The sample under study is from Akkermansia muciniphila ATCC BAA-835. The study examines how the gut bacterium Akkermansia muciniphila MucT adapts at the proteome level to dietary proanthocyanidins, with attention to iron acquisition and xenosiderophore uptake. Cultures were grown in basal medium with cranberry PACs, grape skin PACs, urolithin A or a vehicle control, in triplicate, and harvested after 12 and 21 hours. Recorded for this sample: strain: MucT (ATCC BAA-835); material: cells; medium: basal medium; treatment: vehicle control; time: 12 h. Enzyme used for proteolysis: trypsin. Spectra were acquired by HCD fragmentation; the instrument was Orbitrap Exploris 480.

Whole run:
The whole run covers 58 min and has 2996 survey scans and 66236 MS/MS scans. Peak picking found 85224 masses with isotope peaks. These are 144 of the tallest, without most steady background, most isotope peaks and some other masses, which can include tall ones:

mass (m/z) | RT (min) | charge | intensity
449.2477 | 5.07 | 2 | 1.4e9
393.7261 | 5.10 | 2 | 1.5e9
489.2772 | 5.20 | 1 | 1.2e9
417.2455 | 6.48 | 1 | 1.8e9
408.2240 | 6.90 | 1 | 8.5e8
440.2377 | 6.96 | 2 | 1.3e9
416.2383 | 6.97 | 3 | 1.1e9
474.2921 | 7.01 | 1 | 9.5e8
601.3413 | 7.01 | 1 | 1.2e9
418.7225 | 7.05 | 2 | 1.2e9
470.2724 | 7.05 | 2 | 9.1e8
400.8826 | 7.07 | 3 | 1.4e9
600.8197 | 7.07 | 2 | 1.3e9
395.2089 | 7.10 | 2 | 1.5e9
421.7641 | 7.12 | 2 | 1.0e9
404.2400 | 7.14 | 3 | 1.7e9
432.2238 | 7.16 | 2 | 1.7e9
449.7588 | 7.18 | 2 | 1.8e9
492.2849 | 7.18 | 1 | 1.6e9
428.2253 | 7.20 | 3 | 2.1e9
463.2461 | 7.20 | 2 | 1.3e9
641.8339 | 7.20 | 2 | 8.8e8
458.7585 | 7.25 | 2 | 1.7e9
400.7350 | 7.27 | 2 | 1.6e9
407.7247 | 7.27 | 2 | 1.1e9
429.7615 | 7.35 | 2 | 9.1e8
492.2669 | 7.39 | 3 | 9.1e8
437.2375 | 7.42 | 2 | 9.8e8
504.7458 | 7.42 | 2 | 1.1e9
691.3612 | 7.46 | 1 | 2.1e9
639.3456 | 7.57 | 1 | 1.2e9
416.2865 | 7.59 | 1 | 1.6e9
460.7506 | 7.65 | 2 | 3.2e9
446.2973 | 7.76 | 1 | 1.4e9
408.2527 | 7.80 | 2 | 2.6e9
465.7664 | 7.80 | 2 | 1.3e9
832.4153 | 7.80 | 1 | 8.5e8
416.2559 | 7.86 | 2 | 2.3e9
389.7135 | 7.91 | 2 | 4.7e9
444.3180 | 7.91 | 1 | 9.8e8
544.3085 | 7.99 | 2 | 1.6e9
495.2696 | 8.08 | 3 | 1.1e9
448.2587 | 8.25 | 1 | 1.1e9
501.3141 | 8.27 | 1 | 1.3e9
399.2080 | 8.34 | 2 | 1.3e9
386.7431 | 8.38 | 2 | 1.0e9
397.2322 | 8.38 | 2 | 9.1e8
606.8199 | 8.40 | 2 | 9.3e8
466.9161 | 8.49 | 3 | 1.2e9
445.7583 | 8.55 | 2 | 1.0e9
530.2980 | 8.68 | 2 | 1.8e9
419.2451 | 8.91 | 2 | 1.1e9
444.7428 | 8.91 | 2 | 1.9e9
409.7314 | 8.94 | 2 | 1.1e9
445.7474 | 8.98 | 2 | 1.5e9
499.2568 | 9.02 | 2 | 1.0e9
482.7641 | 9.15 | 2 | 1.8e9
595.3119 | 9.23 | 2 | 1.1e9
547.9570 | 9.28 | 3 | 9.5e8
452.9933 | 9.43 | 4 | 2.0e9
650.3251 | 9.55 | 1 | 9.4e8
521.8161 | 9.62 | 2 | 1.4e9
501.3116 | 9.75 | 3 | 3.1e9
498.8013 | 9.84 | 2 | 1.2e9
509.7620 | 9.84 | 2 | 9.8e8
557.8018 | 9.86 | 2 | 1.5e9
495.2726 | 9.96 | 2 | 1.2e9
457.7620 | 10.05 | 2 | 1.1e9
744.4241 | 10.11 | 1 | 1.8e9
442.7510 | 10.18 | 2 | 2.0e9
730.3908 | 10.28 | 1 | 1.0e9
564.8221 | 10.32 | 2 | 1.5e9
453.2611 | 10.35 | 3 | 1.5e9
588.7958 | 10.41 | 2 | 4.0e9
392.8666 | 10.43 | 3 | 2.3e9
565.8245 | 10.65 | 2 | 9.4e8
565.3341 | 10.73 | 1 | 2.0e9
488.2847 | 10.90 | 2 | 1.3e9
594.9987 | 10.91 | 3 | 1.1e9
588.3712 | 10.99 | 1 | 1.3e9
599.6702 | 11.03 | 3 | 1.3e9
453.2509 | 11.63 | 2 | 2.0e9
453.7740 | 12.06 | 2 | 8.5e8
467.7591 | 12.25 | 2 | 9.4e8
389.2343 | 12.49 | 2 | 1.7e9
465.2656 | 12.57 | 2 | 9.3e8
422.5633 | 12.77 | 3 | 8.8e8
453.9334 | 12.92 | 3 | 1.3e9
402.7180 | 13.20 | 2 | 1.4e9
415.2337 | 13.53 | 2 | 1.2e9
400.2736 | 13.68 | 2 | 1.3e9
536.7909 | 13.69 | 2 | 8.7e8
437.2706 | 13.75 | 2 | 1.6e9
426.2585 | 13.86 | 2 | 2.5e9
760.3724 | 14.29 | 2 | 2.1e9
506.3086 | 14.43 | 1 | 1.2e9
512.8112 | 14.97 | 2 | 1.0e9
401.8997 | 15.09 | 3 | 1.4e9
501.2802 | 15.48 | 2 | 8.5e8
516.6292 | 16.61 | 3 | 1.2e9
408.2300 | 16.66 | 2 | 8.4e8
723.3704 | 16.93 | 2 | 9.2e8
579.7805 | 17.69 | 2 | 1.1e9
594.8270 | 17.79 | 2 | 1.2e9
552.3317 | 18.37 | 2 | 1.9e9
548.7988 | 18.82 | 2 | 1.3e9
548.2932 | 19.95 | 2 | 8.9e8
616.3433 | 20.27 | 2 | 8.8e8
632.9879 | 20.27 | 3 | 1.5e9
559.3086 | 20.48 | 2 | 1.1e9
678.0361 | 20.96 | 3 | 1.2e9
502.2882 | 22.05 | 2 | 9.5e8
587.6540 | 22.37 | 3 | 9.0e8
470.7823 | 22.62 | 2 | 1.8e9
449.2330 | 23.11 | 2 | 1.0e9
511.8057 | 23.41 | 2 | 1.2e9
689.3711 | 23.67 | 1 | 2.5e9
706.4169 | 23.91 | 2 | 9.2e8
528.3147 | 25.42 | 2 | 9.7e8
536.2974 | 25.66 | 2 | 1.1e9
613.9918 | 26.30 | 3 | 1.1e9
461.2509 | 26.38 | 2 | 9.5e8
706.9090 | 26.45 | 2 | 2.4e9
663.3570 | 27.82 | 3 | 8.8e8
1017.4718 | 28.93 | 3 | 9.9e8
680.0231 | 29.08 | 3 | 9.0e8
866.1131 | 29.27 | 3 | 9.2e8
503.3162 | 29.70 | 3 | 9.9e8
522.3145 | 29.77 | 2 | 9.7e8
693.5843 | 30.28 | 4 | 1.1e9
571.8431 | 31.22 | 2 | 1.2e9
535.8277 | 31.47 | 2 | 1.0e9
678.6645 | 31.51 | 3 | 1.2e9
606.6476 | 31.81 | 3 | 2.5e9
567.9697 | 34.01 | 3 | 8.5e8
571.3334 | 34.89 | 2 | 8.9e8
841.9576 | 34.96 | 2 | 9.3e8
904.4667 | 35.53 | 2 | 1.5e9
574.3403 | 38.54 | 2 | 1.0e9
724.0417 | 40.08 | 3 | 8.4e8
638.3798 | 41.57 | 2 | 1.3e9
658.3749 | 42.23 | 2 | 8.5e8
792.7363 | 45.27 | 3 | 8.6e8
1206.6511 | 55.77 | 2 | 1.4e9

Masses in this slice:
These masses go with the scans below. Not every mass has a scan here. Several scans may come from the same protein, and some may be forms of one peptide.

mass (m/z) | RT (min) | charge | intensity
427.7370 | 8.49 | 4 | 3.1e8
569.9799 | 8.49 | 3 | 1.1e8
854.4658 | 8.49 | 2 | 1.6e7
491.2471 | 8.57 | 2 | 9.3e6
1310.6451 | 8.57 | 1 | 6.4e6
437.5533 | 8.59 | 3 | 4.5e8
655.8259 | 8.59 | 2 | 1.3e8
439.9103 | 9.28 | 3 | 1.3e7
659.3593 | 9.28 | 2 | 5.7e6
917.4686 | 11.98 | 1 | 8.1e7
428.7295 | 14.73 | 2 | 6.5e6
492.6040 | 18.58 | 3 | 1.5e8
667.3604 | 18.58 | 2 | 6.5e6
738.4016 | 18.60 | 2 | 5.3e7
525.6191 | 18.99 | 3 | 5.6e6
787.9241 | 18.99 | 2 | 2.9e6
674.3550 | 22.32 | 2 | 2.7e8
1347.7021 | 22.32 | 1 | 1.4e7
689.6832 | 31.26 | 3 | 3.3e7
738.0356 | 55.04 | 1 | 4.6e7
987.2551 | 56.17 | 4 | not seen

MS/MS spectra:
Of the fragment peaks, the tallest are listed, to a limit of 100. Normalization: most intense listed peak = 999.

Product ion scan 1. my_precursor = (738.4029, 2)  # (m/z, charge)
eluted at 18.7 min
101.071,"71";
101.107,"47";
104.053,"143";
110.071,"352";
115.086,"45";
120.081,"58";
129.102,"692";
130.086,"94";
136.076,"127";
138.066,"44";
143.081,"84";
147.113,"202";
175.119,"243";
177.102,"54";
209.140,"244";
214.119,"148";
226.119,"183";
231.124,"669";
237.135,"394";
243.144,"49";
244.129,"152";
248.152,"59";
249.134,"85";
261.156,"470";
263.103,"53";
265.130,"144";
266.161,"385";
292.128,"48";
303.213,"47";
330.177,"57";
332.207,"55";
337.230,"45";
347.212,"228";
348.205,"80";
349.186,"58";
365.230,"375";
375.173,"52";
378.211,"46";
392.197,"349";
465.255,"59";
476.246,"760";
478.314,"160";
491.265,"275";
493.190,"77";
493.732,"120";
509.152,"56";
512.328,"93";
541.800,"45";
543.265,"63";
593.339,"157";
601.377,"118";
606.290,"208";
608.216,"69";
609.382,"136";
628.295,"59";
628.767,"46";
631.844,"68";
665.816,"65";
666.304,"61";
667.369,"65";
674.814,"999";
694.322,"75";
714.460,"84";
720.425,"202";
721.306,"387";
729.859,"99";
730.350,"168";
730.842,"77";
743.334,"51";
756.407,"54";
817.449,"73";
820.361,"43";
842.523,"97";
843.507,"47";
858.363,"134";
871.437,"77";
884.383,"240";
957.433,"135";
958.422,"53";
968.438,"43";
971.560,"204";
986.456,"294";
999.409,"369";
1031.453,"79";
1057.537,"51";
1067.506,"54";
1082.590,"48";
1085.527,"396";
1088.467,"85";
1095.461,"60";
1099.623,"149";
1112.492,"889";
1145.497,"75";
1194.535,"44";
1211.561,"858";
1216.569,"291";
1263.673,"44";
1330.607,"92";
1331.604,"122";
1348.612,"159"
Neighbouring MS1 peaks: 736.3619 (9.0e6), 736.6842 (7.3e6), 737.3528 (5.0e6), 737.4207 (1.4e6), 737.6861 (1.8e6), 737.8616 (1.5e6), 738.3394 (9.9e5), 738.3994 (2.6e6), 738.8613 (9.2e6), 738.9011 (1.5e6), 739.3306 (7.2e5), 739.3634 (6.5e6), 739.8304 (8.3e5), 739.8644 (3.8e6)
Ranking: {"AAAYQEQINAIRK": "high"}
Explained peaks: 147.113 -> y1, 303.213 -> y2, 601.377 -> y5, 714.460 -> y6, 842.523 -> y7, 971.560 -> y8, 1099.623 -> y9, 631.844 -> y10^2, 667.369 -> y11^2, 143.081 -> b2, 214.119 -> b3, 129.102 -> y1-H2O, 130.086 -> y1-NH3, 1082.590 -> y9-NH3, 541.800 -> y9-NH3^2, 115.086 -> a2, 101.071 -> imm(Q), 101.107 -> imm(K), 136.076 -> imm(Y)
Further peaks fit a co-eluting peptide: KHVLDYDDVMNK [z=2] - 261.156 -> y2, 266.161 -> b2, 365.230 -> b3, 392.197 -> y3, 478.314 -> b4, 491.265 -> y4, 593.339 -> b5, 606.290 -> y5, 756.407 -> b6, 884.383 -> y7, 986.456 -> b8, 999.409 -> y8, 1085.527 -> b9, 1112.492 -> y9, 1211.561 -> y10, 1216.569 -> b10, 1330.607 -> b11, 1348.612 -> y11

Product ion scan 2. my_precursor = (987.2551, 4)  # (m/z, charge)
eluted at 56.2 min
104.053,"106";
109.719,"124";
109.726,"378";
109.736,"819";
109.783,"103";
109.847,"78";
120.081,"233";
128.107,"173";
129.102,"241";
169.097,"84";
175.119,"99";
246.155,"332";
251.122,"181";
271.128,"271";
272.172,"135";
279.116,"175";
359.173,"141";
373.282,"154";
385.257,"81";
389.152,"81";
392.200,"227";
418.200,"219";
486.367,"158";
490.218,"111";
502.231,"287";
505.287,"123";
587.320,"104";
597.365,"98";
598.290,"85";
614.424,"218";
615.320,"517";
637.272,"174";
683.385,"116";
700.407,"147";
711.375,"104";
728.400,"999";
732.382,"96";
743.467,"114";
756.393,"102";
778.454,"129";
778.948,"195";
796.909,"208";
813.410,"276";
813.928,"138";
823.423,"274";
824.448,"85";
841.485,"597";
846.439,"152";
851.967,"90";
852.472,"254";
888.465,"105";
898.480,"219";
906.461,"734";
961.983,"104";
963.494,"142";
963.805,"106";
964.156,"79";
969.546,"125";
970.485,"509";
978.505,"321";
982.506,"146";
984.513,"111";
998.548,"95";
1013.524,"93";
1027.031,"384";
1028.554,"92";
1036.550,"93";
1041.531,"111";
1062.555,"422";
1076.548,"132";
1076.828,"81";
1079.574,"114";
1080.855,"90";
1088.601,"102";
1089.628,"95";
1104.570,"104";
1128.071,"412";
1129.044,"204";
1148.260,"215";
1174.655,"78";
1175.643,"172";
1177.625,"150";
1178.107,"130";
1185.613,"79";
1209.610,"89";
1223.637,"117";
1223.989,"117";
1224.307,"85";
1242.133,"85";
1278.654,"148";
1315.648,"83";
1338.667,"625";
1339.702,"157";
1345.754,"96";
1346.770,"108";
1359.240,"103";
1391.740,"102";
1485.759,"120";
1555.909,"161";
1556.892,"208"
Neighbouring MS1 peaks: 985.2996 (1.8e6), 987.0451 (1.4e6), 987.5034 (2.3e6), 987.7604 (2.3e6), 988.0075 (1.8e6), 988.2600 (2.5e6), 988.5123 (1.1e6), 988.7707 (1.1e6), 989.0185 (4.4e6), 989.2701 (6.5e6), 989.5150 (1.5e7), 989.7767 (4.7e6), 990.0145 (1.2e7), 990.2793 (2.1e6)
Ranking: {"MFLLMGELTKVEAEVMALQWNALEADRVGLPEDAR": "high"}
Explained peaks: 175.119 -> y1, 246.155 -> y2, 490.218 -> y4, 756.393 -> y14^2, 813.410 -> y15^2, 906.461 -> y16^2, 970.485 -> y17^2, 1027.031 -> y18^2, 1062.555 -> y19^2, 1128.071 -> y20^2, 1242.133 -> y22^2, 1185.613 -> y32^3, 279.116 -> b2, 392.200 -> b3, 505.287 -> b4, 732.382 -> b13^2, 796.909 -> b14^2, 846.439 -> b15^2, 961.983 -> y17-NH3^2, 1209.610 -> b21-NH3^2, 251.122 -> a2, 104.053 -> imm(M), 120.081 -> imm(F)

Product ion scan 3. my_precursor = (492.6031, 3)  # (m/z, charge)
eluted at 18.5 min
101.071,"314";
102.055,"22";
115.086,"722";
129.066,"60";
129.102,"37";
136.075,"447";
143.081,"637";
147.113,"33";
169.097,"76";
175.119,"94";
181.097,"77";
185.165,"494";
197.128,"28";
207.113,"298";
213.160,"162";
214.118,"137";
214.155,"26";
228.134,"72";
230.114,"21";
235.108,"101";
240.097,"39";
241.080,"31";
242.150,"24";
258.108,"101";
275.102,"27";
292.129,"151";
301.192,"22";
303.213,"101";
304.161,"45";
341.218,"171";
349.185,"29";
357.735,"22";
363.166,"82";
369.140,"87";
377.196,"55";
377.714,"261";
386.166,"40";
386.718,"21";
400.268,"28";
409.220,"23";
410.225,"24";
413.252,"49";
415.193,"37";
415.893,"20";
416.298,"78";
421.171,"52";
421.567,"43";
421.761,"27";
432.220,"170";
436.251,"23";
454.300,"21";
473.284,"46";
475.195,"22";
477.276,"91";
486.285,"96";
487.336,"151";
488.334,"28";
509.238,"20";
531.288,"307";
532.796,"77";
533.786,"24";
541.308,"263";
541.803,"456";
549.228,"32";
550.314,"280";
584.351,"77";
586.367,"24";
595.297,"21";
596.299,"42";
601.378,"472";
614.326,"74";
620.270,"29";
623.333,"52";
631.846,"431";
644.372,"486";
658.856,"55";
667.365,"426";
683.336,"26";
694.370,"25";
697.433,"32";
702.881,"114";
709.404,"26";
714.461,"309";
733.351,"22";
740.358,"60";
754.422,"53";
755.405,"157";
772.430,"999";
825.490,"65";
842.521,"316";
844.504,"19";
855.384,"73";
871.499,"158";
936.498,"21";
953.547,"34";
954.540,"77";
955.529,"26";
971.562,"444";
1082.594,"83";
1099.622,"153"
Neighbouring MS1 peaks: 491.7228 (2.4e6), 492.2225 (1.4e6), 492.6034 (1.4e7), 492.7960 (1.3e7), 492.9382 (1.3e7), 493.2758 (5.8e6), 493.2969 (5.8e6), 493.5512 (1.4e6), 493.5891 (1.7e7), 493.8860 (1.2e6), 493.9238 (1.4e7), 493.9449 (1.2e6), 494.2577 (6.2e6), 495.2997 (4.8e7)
Same neutral mass as scan 1, at another charge and at about the same time. Shared peaks include that scan's y2, y5, y6, y7, y8, y9, y10^2 and y11^2.
Ranking: {"AAAYQEQINAIRK": "very high"}
Explained peaks: 147.113 -> y1, 303.213 -> y2, 416.298 -> y3, 487.336 -> y4, 601.378 -> y5, 301.192 -> y5^2, 714.461 -> y6, 357.735 -> y6^2, 842.521 -> y7, 421.761 -> y7^2, 971.562 -> y8, 486.285 -> y8^2, 1099.622 -> y9, 550.314 -> y9^2, 631.846 -> y10^2, 421.567 -> y10^3, 667.365 -> y11^2, 702.881 -> y12^2, 143.081 -> b2, 214.118 -> b3, 129.102 -> y1-H2O, 584.351 -> y5-NH3, 697.433 -> y6-NH3, 825.490 -> y7-NH3, 413.252 -> y7-NH3^2, 953.547 -> y8-H2O, 954.540 -> y8-NH3, 477.276 -> y8-H2O^2, 1082.594 -> y9-NH3, 541.308 -> y9-H2O^2, 541.803 -> y9-NH3^2, 623.333 -> y10-NH3^2, 658.856 -> y11-NH3^2, 694.370 -> y12-NH3^2, 115.086 -> a2, 207.113 -> internal-AY-CO, 214.155 -> internal-QI-CO, 228.134 -> internal-IN, 230.114 -> internal-QE-CO, 235.108 -> internal-AY, 240.097 -> internal-QE-H2O, 242.150 -> internal-QI, 258.108 -> internal-QE, 292.129 -> internal-YQ, 363.166 -> internal-AYQ, 386.166 -> internal-QEQ, 421.171 -> internal-YQE, 549.228 -> internal-YQEQ, 101.071 -> imm(Q), 102.055 -> imm(E), 136.075 -> imm(Y)
Further peaks fit a co-eluting peptide: IVQLVQER [z=2] - 175.119 -> y1, 213.160 -> b2, 304.161 -> y2, 341.218 -> b3, 432.220 -> y3, 454.300 -> b4, 531.288 -> y4, 644.372 -> y5, 772.430 -> y6, 871.499 -> y7

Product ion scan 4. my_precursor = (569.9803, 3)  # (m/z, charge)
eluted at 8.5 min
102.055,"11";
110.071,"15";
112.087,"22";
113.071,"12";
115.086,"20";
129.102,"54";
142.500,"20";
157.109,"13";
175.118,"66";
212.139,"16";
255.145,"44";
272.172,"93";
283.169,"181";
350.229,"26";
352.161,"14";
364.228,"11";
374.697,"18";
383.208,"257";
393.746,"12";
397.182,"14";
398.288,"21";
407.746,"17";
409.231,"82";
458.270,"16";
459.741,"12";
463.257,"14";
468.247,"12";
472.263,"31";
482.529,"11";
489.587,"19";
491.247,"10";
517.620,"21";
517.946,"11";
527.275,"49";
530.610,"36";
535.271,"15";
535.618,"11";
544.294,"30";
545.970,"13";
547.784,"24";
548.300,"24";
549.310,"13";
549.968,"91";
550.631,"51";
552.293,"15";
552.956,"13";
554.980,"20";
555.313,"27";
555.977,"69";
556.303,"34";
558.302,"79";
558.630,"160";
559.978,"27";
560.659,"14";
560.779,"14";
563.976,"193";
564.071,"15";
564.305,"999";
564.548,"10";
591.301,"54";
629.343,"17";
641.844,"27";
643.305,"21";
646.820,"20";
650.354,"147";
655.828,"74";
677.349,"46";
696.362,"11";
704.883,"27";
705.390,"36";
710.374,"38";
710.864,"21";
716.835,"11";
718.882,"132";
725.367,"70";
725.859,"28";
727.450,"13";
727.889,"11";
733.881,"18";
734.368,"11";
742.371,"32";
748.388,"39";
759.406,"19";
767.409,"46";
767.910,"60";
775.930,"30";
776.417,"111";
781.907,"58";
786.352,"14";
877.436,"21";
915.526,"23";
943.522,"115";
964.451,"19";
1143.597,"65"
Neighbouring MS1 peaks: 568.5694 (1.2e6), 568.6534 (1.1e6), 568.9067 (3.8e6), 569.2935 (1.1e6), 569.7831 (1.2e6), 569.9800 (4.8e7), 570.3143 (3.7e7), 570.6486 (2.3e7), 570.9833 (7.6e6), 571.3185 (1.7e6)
Ranking: {"KIRESLSEAERHPR": "very high"}
Explained peaks: 175.118 -> y1, 272.172 -> y2, 409.231 -> y3, 283.169 -> y4^2, 383.208 -> y6^2, 491.247 -> y8^2, 547.784 -> y9^2, 591.301 -> y10^2, 655.828 -> y11^2, 733.881 -> y12^2, 489.587 -> y12^3, 398.288 -> b3, 727.450 -> b6, 364.228 -> b6^2, 407.746 -> b7^2, 943.522 -> b8, 472.263 -> b8^2, 1143.597 -> b10, 650.354 -> b11^2, 718.882 -> b12^2, 767.409 -> b13^2, 157.109 -> y1-H2O, 255.145 -> y2-NH3, 548.300 -> y4-NH3, 677.349 -> y5-NH3, 748.388 -> y6-NH3, 374.697 -> y6-NH3^2, 877.436 -> y7-NH3, 964.451 -> y8-NH3, 646.820 -> y11-H2O^2, 725.367 -> y12-NH3^2, 781.907 -> y13-NH3^2, 463.257 -> b8-H2O^2, 641.844 -> b11-NH3^2, 710.374 -> b12-NH3^2, 915.526 -> a8, 563.976 -> p-H2O^3, 564.305 -> p-NH3^3, 102.055 -> imm(E), 110.071 -> imm(H), 112.087 -> imm(R-NH3), 767.910 -> b13^2+i

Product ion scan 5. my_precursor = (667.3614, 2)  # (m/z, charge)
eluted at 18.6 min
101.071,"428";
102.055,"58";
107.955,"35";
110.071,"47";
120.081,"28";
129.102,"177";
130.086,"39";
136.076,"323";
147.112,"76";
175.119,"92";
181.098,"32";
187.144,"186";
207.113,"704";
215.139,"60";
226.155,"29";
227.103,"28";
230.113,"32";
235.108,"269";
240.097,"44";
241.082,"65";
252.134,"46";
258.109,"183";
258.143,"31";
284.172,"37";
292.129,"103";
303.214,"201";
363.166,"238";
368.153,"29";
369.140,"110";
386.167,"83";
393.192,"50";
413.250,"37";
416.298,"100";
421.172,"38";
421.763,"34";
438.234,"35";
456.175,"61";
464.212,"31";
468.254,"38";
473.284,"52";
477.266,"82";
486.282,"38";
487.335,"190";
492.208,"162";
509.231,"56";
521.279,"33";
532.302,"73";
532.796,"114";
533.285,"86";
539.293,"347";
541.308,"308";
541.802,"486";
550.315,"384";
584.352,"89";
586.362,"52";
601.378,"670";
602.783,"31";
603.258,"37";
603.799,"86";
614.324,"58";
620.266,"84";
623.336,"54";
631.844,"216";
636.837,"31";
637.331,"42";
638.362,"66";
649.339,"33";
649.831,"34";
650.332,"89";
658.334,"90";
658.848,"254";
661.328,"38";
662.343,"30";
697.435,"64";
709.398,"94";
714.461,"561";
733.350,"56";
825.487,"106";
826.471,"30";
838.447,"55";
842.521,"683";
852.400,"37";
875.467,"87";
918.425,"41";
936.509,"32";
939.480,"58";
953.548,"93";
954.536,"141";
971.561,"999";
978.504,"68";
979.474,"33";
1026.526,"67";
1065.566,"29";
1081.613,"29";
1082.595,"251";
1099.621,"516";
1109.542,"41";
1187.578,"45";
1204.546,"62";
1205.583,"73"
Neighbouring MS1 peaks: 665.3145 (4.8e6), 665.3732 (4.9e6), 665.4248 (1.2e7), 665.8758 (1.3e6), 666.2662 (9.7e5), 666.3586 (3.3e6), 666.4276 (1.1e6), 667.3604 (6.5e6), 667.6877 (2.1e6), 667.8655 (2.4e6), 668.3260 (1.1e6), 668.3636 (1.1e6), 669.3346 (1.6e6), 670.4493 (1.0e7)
Against scan 3, this peptide measures about 142.08 Da lighter. The two peak together, so the shorter may have broken off the longer in the ion source. The peaks in common include that scan's y6, y7, y7^2, y8, y8^2, y9, y9^2 and y10^2.
Ranking: {"AYQEQINAIRK": "high"}
Explained peaks: 147.112 -> y1, 303.214 -> y2, 416.298 -> y3, 487.335 -> y4, 601.378 -> y5, 714.461 -> y6, 842.521 -> y7, 421.763 -> y7^2, 971.561 -> y8, 486.282 -> y8^2, 1099.621 -> y9, 550.315 -> y9^2, 631.844 -> y10^2, 235.108 -> b2, 363.166 -> b3, 492.208 -> b4, 620.266 -> b5, 733.350 -> b6, 918.425 -> b8, 129.102 -> y1-H2O, 130.086 -> y1-NH3, 584.352 -> y5-NH3, 697.435 -> y6-NH3, 825.487 -> y7-NH3, 413.250 -> y7-NH3^2, 953.548 -> y8-H2O, 954.536 -> y8-NH3, 1081.613 -> y9-H2O, 1082.595 -> y9-NH3, 541.308 -> y9-H2O^2, 541.802 -> y9-NH3^2, 623.336 -> y10-NH3^2, 207.113 -> a2, 464.212 -> a4, 658.848 -> p-NH3^2, 230.113 -> internal-QE-CO, 240.097 -> internal-QE-H2O, 258.109 -> internal-QE, 292.129 -> internal-YQ, 368.153 -> internal-QEQ-H2O, 386.167 -> internal-QEQ, 421.172 -> internal-YQE, 101.071 -> imm(Q), 102.055 -> imm(E), 136.076 -> imm(Y)

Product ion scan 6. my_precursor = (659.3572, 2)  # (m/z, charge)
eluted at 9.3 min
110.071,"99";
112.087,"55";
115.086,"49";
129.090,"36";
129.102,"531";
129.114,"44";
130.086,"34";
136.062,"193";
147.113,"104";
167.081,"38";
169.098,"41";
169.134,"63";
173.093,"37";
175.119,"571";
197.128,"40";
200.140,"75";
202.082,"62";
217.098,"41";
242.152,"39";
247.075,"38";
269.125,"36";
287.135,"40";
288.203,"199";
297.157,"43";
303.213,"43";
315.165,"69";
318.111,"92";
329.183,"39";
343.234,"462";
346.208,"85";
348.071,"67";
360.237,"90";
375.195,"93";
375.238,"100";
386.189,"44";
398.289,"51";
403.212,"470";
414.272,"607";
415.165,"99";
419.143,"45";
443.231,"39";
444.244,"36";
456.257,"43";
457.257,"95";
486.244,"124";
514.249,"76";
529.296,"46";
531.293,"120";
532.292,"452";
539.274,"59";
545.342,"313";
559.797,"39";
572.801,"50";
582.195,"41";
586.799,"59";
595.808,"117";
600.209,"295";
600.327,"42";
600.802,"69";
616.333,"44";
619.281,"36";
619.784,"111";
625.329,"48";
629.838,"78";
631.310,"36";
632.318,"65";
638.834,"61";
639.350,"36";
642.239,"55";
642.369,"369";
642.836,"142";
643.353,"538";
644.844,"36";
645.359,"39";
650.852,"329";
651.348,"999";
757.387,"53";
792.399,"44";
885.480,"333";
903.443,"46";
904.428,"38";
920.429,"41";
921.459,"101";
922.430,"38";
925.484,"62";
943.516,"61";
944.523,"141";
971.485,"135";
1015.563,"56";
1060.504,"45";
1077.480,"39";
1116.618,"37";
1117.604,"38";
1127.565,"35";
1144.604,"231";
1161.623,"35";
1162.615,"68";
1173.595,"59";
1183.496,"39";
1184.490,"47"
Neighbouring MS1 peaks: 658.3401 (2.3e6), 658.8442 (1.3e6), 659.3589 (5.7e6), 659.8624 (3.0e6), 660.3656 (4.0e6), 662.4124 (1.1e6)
Relative to scan 4, this peptide measures about 390.22 Da lighter. The peaks in common include that scan's b3, b8 and y1.
Ranking: {"KIRESLSEAER": "high"}
Explained peaks: 175.119 -> y1, 375.195 -> y3, 920.429 -> y8, 398.289 -> b3, 943.516 -> b8, 287.135 -> y2-NH3, 586.799 -> y10-NH3^2, 650.852 -> p-NH3^2, 112.087 -> imm(R-NH3), 129.114 -> imm(R)

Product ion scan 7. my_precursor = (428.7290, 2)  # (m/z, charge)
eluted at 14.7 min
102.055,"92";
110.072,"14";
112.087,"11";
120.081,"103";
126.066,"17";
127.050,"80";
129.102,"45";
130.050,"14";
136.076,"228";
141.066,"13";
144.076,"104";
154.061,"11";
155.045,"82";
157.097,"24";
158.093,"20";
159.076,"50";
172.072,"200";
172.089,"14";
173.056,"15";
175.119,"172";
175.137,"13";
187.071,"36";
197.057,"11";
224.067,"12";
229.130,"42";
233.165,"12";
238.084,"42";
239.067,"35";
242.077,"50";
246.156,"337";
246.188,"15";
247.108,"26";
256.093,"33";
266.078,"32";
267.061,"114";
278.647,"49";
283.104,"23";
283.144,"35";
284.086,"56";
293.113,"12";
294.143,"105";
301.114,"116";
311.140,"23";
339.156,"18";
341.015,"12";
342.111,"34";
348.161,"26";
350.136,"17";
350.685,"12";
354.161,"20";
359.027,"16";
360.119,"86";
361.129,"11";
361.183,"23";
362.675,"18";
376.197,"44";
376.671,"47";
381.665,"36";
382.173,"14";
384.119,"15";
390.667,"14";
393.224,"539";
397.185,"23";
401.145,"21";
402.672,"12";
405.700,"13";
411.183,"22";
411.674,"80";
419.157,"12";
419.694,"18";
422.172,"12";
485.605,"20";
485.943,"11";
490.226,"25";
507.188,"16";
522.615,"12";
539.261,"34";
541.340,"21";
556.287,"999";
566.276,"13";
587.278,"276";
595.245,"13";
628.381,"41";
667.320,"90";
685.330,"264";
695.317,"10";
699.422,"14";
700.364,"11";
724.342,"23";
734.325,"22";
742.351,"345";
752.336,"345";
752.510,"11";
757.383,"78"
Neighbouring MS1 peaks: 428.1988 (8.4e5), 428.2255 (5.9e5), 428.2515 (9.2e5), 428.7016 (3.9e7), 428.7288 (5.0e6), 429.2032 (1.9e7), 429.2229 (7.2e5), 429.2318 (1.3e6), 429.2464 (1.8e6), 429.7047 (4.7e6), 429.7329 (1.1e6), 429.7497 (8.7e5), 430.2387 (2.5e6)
Relative to scan 2, the neutral mass is about 3089.55 Da lighter. The peaks in common include that scan's y1, y2 and y4.
Ranking: {"VGLPEDAR": "very high"}
Explained peaks: 175.119 -> y1, 246.156 -> y2, 361.183 -> y3, 490.226 -> y4, 587.278 -> y5, 294.143 -> y5^2, 700.364 -> y6, 350.685 -> y6^2, 757.383 -> y7, 157.097 -> b2, 158.093 -> y1-NH3, 229.130 -> y2-NH3, 129.102 -> a2, 102.055 -> imm(E), 112.087 -> imm(R-NH3)
Further peaks fit a co-eluting peptide: NGEYFAR [z=2] - 172.072 -> b2, 301.114 -> b3, 393.224 -> y3, 556.287 -> y4, 685.330 -> y5, 742.351 -> y6

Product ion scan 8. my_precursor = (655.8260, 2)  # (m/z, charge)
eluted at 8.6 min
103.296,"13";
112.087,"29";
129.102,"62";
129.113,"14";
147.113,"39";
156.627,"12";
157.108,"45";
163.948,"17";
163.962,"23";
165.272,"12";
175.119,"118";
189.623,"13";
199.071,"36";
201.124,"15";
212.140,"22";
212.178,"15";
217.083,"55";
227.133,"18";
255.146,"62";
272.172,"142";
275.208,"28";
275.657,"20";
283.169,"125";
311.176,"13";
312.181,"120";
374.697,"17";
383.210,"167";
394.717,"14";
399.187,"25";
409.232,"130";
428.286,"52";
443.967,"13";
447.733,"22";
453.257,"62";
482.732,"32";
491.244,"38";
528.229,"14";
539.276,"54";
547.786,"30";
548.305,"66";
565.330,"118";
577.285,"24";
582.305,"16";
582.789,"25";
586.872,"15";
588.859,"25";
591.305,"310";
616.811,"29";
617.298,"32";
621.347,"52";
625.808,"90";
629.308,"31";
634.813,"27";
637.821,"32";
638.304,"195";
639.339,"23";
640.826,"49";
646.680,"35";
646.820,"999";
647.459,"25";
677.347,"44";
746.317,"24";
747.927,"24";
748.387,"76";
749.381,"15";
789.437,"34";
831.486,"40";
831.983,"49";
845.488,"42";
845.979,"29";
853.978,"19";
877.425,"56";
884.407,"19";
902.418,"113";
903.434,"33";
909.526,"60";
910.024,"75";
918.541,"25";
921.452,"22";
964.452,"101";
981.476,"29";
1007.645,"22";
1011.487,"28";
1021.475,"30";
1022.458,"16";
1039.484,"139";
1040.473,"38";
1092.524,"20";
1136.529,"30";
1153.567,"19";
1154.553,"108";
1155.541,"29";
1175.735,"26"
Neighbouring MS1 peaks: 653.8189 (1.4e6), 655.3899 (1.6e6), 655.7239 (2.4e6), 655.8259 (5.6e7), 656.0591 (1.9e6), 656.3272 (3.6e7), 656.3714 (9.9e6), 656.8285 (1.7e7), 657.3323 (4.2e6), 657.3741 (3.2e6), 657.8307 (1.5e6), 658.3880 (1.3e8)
Compared with scan 4, the neutral mass is about 397.28 Da lighter. Recurring here: scan 4's y1, y2, y3, y6^2, y8^2, y9^2 and y10^2. Shifted by that mass: scan 4's b10 to 746.317 (b7 here).
Ranking: {"ESLSEAERHPR": "very high"}
Explained peaks: 175.119 -> y1, 272.172 -> y2, 409.232 -> y3, 565.330 -> y4, 383.210 -> y6^2, 447.733 -> y7^2, 981.476 -> y8, 491.244 -> y8^2, 547.786 -> y9^2, 591.305 -> y10^2, 217.083 -> b2, 746.317 -> b7, 902.418 -> b8, 1039.484 -> b9, 1136.529 -> b10, 157.108 -> y1-H2O, 255.146 -> y2-NH3, 548.305 -> y4-NH3, 677.347 -> y5-NH3, 748.387 -> y6-NH3, 374.697 -> y6-NH3^2, 877.425 -> y7-NH3, 964.452 -> y8-NH3, 482.732 -> y8-NH3^2, 539.276 -> y9-NH3^2, 582.305 -> y10-H2O^2, 582.789 -> y10-NH3^2, 199.071 -> b2-H2O, 399.187 -> b4-H2O, 528.229 -> b5-H2O, 884.407 -> b8-H2O, 1021.475 -> b9-H2O, 1022.458 -> b9-NH3, 1011.487 -> a9, 646.820 -> p-H2O^2, 201.124 -> internal-SL, 112.087 -> imm(R-NH3), 129.113 -> imm(R)

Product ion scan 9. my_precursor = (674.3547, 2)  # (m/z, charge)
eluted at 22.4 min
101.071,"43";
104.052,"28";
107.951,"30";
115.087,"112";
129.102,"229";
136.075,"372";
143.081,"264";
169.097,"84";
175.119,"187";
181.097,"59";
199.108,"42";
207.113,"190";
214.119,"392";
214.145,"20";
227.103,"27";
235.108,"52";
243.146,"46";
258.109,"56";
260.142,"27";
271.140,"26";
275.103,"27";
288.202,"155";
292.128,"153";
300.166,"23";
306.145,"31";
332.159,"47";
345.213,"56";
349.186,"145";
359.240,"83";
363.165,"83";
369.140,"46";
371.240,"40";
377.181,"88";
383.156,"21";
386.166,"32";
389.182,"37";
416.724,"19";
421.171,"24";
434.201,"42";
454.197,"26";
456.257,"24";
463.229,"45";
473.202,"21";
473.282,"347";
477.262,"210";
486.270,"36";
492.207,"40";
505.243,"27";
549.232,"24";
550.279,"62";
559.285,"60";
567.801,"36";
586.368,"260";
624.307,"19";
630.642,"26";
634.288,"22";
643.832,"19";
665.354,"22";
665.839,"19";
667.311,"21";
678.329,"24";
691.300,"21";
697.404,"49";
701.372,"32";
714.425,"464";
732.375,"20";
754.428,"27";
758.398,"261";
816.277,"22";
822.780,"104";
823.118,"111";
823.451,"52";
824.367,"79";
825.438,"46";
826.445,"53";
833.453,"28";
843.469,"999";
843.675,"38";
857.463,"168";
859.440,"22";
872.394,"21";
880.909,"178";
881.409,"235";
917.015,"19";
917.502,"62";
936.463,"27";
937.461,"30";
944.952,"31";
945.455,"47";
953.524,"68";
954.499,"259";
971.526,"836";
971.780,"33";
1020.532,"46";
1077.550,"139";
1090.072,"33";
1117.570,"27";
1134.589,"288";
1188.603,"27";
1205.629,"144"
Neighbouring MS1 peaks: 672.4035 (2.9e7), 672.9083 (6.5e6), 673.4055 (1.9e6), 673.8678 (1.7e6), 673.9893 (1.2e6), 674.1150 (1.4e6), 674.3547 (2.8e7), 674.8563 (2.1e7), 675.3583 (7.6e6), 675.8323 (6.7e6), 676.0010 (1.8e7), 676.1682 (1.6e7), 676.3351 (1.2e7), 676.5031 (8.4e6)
Against scan 3, this peptide measures about 128.09 Da lighter. Shared peaks include scan 3's b2 and b3. Shifted by that mass: scan 3's y2 to 175.119 (y1 here), y3 to 288.202 (y2 here), y4 to 359.240 (y3 here), y5 to 473.282 (y4 here), y6 to 586.368 (y5 here).
Ranking: {"AAAYQEQINAIR": "very high"}
Explained peaks: 175.119 -> y1, 288.202 -> y2, 359.240 -> y3, 473.282 -> y4, 586.368 -> y5, 714.425 -> y6, 843.469 -> y7, 971.526 -> y8, 486.270 -> y8^2, 1134.589 -> y9, 567.801 -> y9^2, 1205.629 -> y10, 143.081 -> b2, 214.119 -> b3, 377.181 -> b4, 505.243 -> b5, 634.288 -> b6, 456.257 -> y4-NH3, 697.404 -> y6-NH3, 826.445 -> y7-NH3, 953.524 -> y8-H2O, 954.499 -> y8-NH3, 477.262 -> y8-H2O^2, 1117.570 -> y9-NH3, 559.285 -> y9-NH3^2, 1188.603 -> y10-NH3, 115.087 -> a2, 349.186 -> a4, 665.354 -> p-H2O^2, 665.839 -> p-NH3^2, 207.113 -> internal-AY-CO, 235.108 -> internal-AY, 258.109 -> internal-QE, 292.128 -> internal-YQ, 306.145 -> internal-AAY, 363.165 -> internal-AYQ, 386.166 -> internal-QEQ, 421.171 -> internal-YQE, 434.201 -> internal-AAYQ, 492.207 -> internal-AYQE, 549.232 -> internal-YQEQ, 101.071 -> imm(Q), 136.075 -> imm(Y)

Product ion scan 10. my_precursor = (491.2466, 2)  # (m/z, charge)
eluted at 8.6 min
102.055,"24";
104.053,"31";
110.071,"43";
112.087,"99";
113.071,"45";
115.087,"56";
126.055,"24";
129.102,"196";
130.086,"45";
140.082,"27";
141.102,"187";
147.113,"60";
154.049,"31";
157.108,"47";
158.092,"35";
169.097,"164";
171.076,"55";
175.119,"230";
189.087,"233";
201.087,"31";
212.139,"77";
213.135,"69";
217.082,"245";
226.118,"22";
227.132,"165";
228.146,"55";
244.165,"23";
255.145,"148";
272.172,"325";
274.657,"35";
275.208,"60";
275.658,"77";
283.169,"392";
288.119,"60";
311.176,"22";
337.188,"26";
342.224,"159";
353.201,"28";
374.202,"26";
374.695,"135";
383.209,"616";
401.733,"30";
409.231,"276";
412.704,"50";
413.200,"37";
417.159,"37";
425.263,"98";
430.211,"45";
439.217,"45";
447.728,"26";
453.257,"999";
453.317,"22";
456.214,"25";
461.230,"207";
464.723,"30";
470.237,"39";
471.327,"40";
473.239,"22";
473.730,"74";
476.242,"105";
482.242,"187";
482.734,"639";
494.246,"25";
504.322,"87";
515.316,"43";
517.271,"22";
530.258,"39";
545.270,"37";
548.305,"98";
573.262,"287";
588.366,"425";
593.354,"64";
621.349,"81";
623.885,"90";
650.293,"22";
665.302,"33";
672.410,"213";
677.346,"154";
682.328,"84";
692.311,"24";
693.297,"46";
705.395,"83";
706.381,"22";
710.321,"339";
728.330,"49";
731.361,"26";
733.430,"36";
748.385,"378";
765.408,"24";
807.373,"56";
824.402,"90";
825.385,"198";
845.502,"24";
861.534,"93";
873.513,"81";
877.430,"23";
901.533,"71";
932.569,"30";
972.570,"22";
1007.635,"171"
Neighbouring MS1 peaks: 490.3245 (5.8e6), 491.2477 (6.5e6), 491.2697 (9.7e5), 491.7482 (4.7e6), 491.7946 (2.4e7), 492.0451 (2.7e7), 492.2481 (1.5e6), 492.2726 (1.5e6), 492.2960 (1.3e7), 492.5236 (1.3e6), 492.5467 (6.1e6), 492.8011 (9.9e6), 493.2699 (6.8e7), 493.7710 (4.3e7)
Against scan 8, the neutral mass is about 329.16 Da lighter. The two peak together, so the shorter may have broken off the longer in the ion source. The peaks in common include scan 8's y1, y2, y3, y6^2 and y7^2. Moved by the same mass: scan 8's b7 to 417.159 (b4 here), b8 to 573.262 (b5 here), b9 to 710.321 (b6 here), b10 to 807.373 (b7 here).
Ranking: {"SEAERHPR": "very high"}
Explained peaks: 175.119 -> y1, 272.172 -> y2, 409.231 -> y3, 283.169 -> y4^2, 765.408 -> y6, 383.209 -> y6^2, 447.728 -> y7^2, 217.082 -> b2, 288.119 -> b3, 417.159 -> b4, 573.262 -> b5, 710.321 -> b6, 807.373 -> b7, 157.108 -> y1-H2O, 158.092 -> y1-NH3, 255.145 -> y2-NH3, 548.305 -> y4-NH3, 274.657 -> y4-NH3^2, 677.346 -> y5-NH3, 748.385 -> y6-NH3, 374.202 -> y6-H2O^2, 374.695 -> y6-NH3^2, 877.430 -> y7-NH3, 439.217 -> y7-NH3^2, 692.311 -> b6-H2O, 693.297 -> b6-NH3, 189.087 -> a2, 545.270 -> a5, 682.328 -> a6, 482.242 -> p-H2O^2, 482.734 -> p-NH3^2, 201.087 -> internal-EA, 494.246 -> internal-AERH, 102.055 -> imm(E), 110.071 -> imm(H), 112.087 -> imm(R-NH3)

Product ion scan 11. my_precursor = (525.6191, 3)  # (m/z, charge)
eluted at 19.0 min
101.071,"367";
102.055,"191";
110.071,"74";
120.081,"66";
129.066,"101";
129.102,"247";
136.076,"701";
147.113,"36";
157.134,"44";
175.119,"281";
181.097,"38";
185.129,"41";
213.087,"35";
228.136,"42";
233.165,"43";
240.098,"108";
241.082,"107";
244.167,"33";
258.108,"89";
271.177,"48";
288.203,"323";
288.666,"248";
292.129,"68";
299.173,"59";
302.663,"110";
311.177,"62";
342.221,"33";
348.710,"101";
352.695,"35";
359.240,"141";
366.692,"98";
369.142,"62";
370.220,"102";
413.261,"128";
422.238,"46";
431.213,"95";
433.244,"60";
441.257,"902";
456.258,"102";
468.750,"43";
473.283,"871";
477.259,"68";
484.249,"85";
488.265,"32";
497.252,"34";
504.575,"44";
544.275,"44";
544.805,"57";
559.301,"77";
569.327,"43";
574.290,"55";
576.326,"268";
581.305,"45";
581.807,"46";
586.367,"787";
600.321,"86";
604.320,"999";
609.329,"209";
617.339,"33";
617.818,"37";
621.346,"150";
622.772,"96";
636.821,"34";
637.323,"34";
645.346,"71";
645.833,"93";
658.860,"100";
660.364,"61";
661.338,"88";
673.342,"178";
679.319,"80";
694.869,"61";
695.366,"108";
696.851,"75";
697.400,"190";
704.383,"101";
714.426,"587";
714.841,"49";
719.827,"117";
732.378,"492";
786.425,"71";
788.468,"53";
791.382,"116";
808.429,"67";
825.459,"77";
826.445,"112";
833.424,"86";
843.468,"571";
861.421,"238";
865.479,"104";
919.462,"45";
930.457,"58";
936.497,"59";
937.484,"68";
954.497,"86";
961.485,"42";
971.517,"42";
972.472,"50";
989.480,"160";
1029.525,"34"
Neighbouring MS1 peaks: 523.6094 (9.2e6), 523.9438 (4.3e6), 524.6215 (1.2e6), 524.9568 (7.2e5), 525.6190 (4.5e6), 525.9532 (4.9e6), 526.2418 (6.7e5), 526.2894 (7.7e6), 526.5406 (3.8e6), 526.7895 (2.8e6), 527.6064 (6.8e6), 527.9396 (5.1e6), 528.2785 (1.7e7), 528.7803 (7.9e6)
Relative to scan 9, this peptide measures about 227.14 Da heavier. Recurring here: scan 9's y1, y2, y3, y4, y5, y6 and y7. Moved by the same mass: scan 9's b2 to 370.220 (b4 here), b3 to 441.257 (b5 here), b4 to 604.320 (b6 here), b5 to 732.378 (b7 here), b6 to 861.421 (b8 here).
Ranking: {"ARAAAYQEQINAIR": "very high"}
Explained peaks: 175.119 -> y1, 288.203 -> y2, 359.240 -> y3, 473.283 -> y4, 586.367 -> y5, 714.426 -> y6, 843.468 -> y7, 422.238 -> y7^2, 370.220 -> b4, 441.257 -> b5, 604.320 -> b6, 302.663 -> b6^2, 732.378 -> b7, 366.692 -> b7^2, 861.421 -> b8, 431.213 -> b8^2, 989.480 -> b9, 271.177 -> y2-NH3, 456.258 -> y4-NH3, 697.400 -> y6-NH3, 825.459 -> y7-H2O, 826.445 -> y7-NH3, 954.497 -> y8-NH3, 477.259 -> y8-H2O^2, 413.261 -> a5, 576.326 -> a6, 704.383 -> a7, 833.424 -> a8, 961.485 -> a9, 157.134 -> internal-AI-CO, 185.129 -> internal-AI, 228.136 -> internal-IN, 240.098 -> internal-QE-H2O, 258.108 -> internal-QE, 292.129 -> internal-YQ, 299.173 -> internal-INA, 101.071 -> imm(Q), 102.055 -> imm(E), 136.076 -> imm(Y)
Further peaks fit a co-eluting peptide: NHPPLNLVEATQKKEDIR [z=4] - 559.301 -> b5, 660.364 -> y5, 673.342 -> b6, 786.425 -> b7, 788.468 -> y6

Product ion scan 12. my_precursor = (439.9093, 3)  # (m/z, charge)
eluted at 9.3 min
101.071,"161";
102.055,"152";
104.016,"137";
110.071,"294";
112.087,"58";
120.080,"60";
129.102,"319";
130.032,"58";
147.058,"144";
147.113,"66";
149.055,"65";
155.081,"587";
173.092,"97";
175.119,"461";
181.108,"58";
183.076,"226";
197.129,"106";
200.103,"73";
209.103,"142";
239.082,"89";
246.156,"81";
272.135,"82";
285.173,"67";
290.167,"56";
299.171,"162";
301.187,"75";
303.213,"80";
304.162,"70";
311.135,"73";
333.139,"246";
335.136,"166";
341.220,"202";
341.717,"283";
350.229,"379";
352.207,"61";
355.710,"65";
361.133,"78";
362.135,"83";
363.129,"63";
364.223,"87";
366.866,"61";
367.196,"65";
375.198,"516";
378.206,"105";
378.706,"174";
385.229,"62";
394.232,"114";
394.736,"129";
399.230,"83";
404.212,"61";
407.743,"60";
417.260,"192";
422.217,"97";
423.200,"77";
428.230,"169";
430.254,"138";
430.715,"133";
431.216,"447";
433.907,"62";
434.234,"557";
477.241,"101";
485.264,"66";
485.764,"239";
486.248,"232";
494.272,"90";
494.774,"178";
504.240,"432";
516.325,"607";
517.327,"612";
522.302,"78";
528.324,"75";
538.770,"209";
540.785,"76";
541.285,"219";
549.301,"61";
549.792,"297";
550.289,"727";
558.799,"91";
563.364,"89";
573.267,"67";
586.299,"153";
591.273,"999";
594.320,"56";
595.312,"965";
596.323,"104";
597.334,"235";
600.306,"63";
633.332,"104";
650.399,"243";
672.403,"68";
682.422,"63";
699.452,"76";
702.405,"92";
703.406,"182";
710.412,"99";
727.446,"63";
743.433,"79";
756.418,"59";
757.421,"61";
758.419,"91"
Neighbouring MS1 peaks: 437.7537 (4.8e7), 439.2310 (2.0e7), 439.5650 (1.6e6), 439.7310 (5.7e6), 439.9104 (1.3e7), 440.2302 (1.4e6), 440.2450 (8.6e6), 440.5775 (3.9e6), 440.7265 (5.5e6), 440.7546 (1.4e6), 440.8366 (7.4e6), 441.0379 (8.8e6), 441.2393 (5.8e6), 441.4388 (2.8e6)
Against scan 4, this peptide measures about 390.21 Da lighter. Recurring here: that scan's b6, b6^2, b7^2 and y1. Moved by the same mass, divided by the ion's charge: that scan's y12^2 to 538.770 (y9^2 here).
Ranking: {"KIRESLSEAER": "very high"}
Explained peaks: 175.119 -> y1, 304.162 -> y2, 375.198 -> y3, 504.240 -> y4, 591.273 -> y5, 538.770 -> y9^2, 595.312 -> y10^2, 727.446 -> b6, 364.223 -> b6^2, 407.743 -> b7^2, 573.267 -> y5-H2O, 597.334 -> b5-NH3, 299.171 -> b5-NH3^2, 355.710 -> b6-NH3^2, 399.230 -> b7-NH3^2, 699.452 -> a6, 433.907 -> p-H2O^3, 434.234 -> p-NH3^3, 102.055 -> imm(E), 112.087 -> imm(R-NH3)

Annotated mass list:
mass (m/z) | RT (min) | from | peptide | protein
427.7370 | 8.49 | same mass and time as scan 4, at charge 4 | KIRESLSEAERHPR | Uncharacterized protein (B2UKX5)
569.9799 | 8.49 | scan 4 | KIRESLSEAERHPR | Uncharacterized protein (B2UKX5)
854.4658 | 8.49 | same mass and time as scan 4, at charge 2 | KIRESLSEAERHPR | Uncharacterized protein (B2UKX5)
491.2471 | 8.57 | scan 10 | SEAERHPR | Uncharacterized protein (B2UKX5)
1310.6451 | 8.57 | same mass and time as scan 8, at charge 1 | ESLSEAERHPR | Uncharacterized protein (B2UKX5)
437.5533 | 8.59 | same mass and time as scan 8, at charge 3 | ESLSEAERHPR | Uncharacterized protein (B2UKX5)
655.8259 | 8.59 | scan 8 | ESLSEAERHPR | Uncharacterized protein (B2UKX5)
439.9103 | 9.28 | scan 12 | KIRESLSEAER | Uncharacterized protein (B2UKX5)
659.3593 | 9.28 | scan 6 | KIRESLSEAER | Uncharacterized protein (B2UKX5)
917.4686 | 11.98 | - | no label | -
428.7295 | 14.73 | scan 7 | VGLPEDAR | Uncharacterized protein (B2UKX5)
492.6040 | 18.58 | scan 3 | AAAYQEQINAIRK | Uncharacterized protein (B2UKX5)
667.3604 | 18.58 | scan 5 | AYQEQINAIRK | Uncharacterized protein (B2UKX5)
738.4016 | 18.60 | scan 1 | AAAYQEQINAIRK | Uncharacterized protein (B2UKX5)
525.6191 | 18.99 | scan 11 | ARAAAYQEQINAIR | Uncharacterized protein (B2UKX5)
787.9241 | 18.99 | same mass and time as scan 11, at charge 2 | ARAAAYQEQINAIR | Uncharacterized protein (B2UKX5)
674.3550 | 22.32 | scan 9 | AAAYQEQINAIR | Uncharacterized protein (B2UKX5)
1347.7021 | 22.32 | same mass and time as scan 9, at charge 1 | AAAYQEQINAIR | Uncharacterized protein (B2UKX5)
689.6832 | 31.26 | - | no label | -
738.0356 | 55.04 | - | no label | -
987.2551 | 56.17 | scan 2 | MFLLMGELTKVEAEVMALQWNALEADRVGLPEDAR | Uncharacterized protein (B2UKX5)

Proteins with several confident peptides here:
- Scans 1, 2, 3, 4, 5, 6, 7, 8, 9, 10, 11 and 12: 10 peptides of Uncharacterized protein (Amuc_1426, B2UKX5). These scans cover residues 105-118, 128-162 and 166-180 of its 277 residues.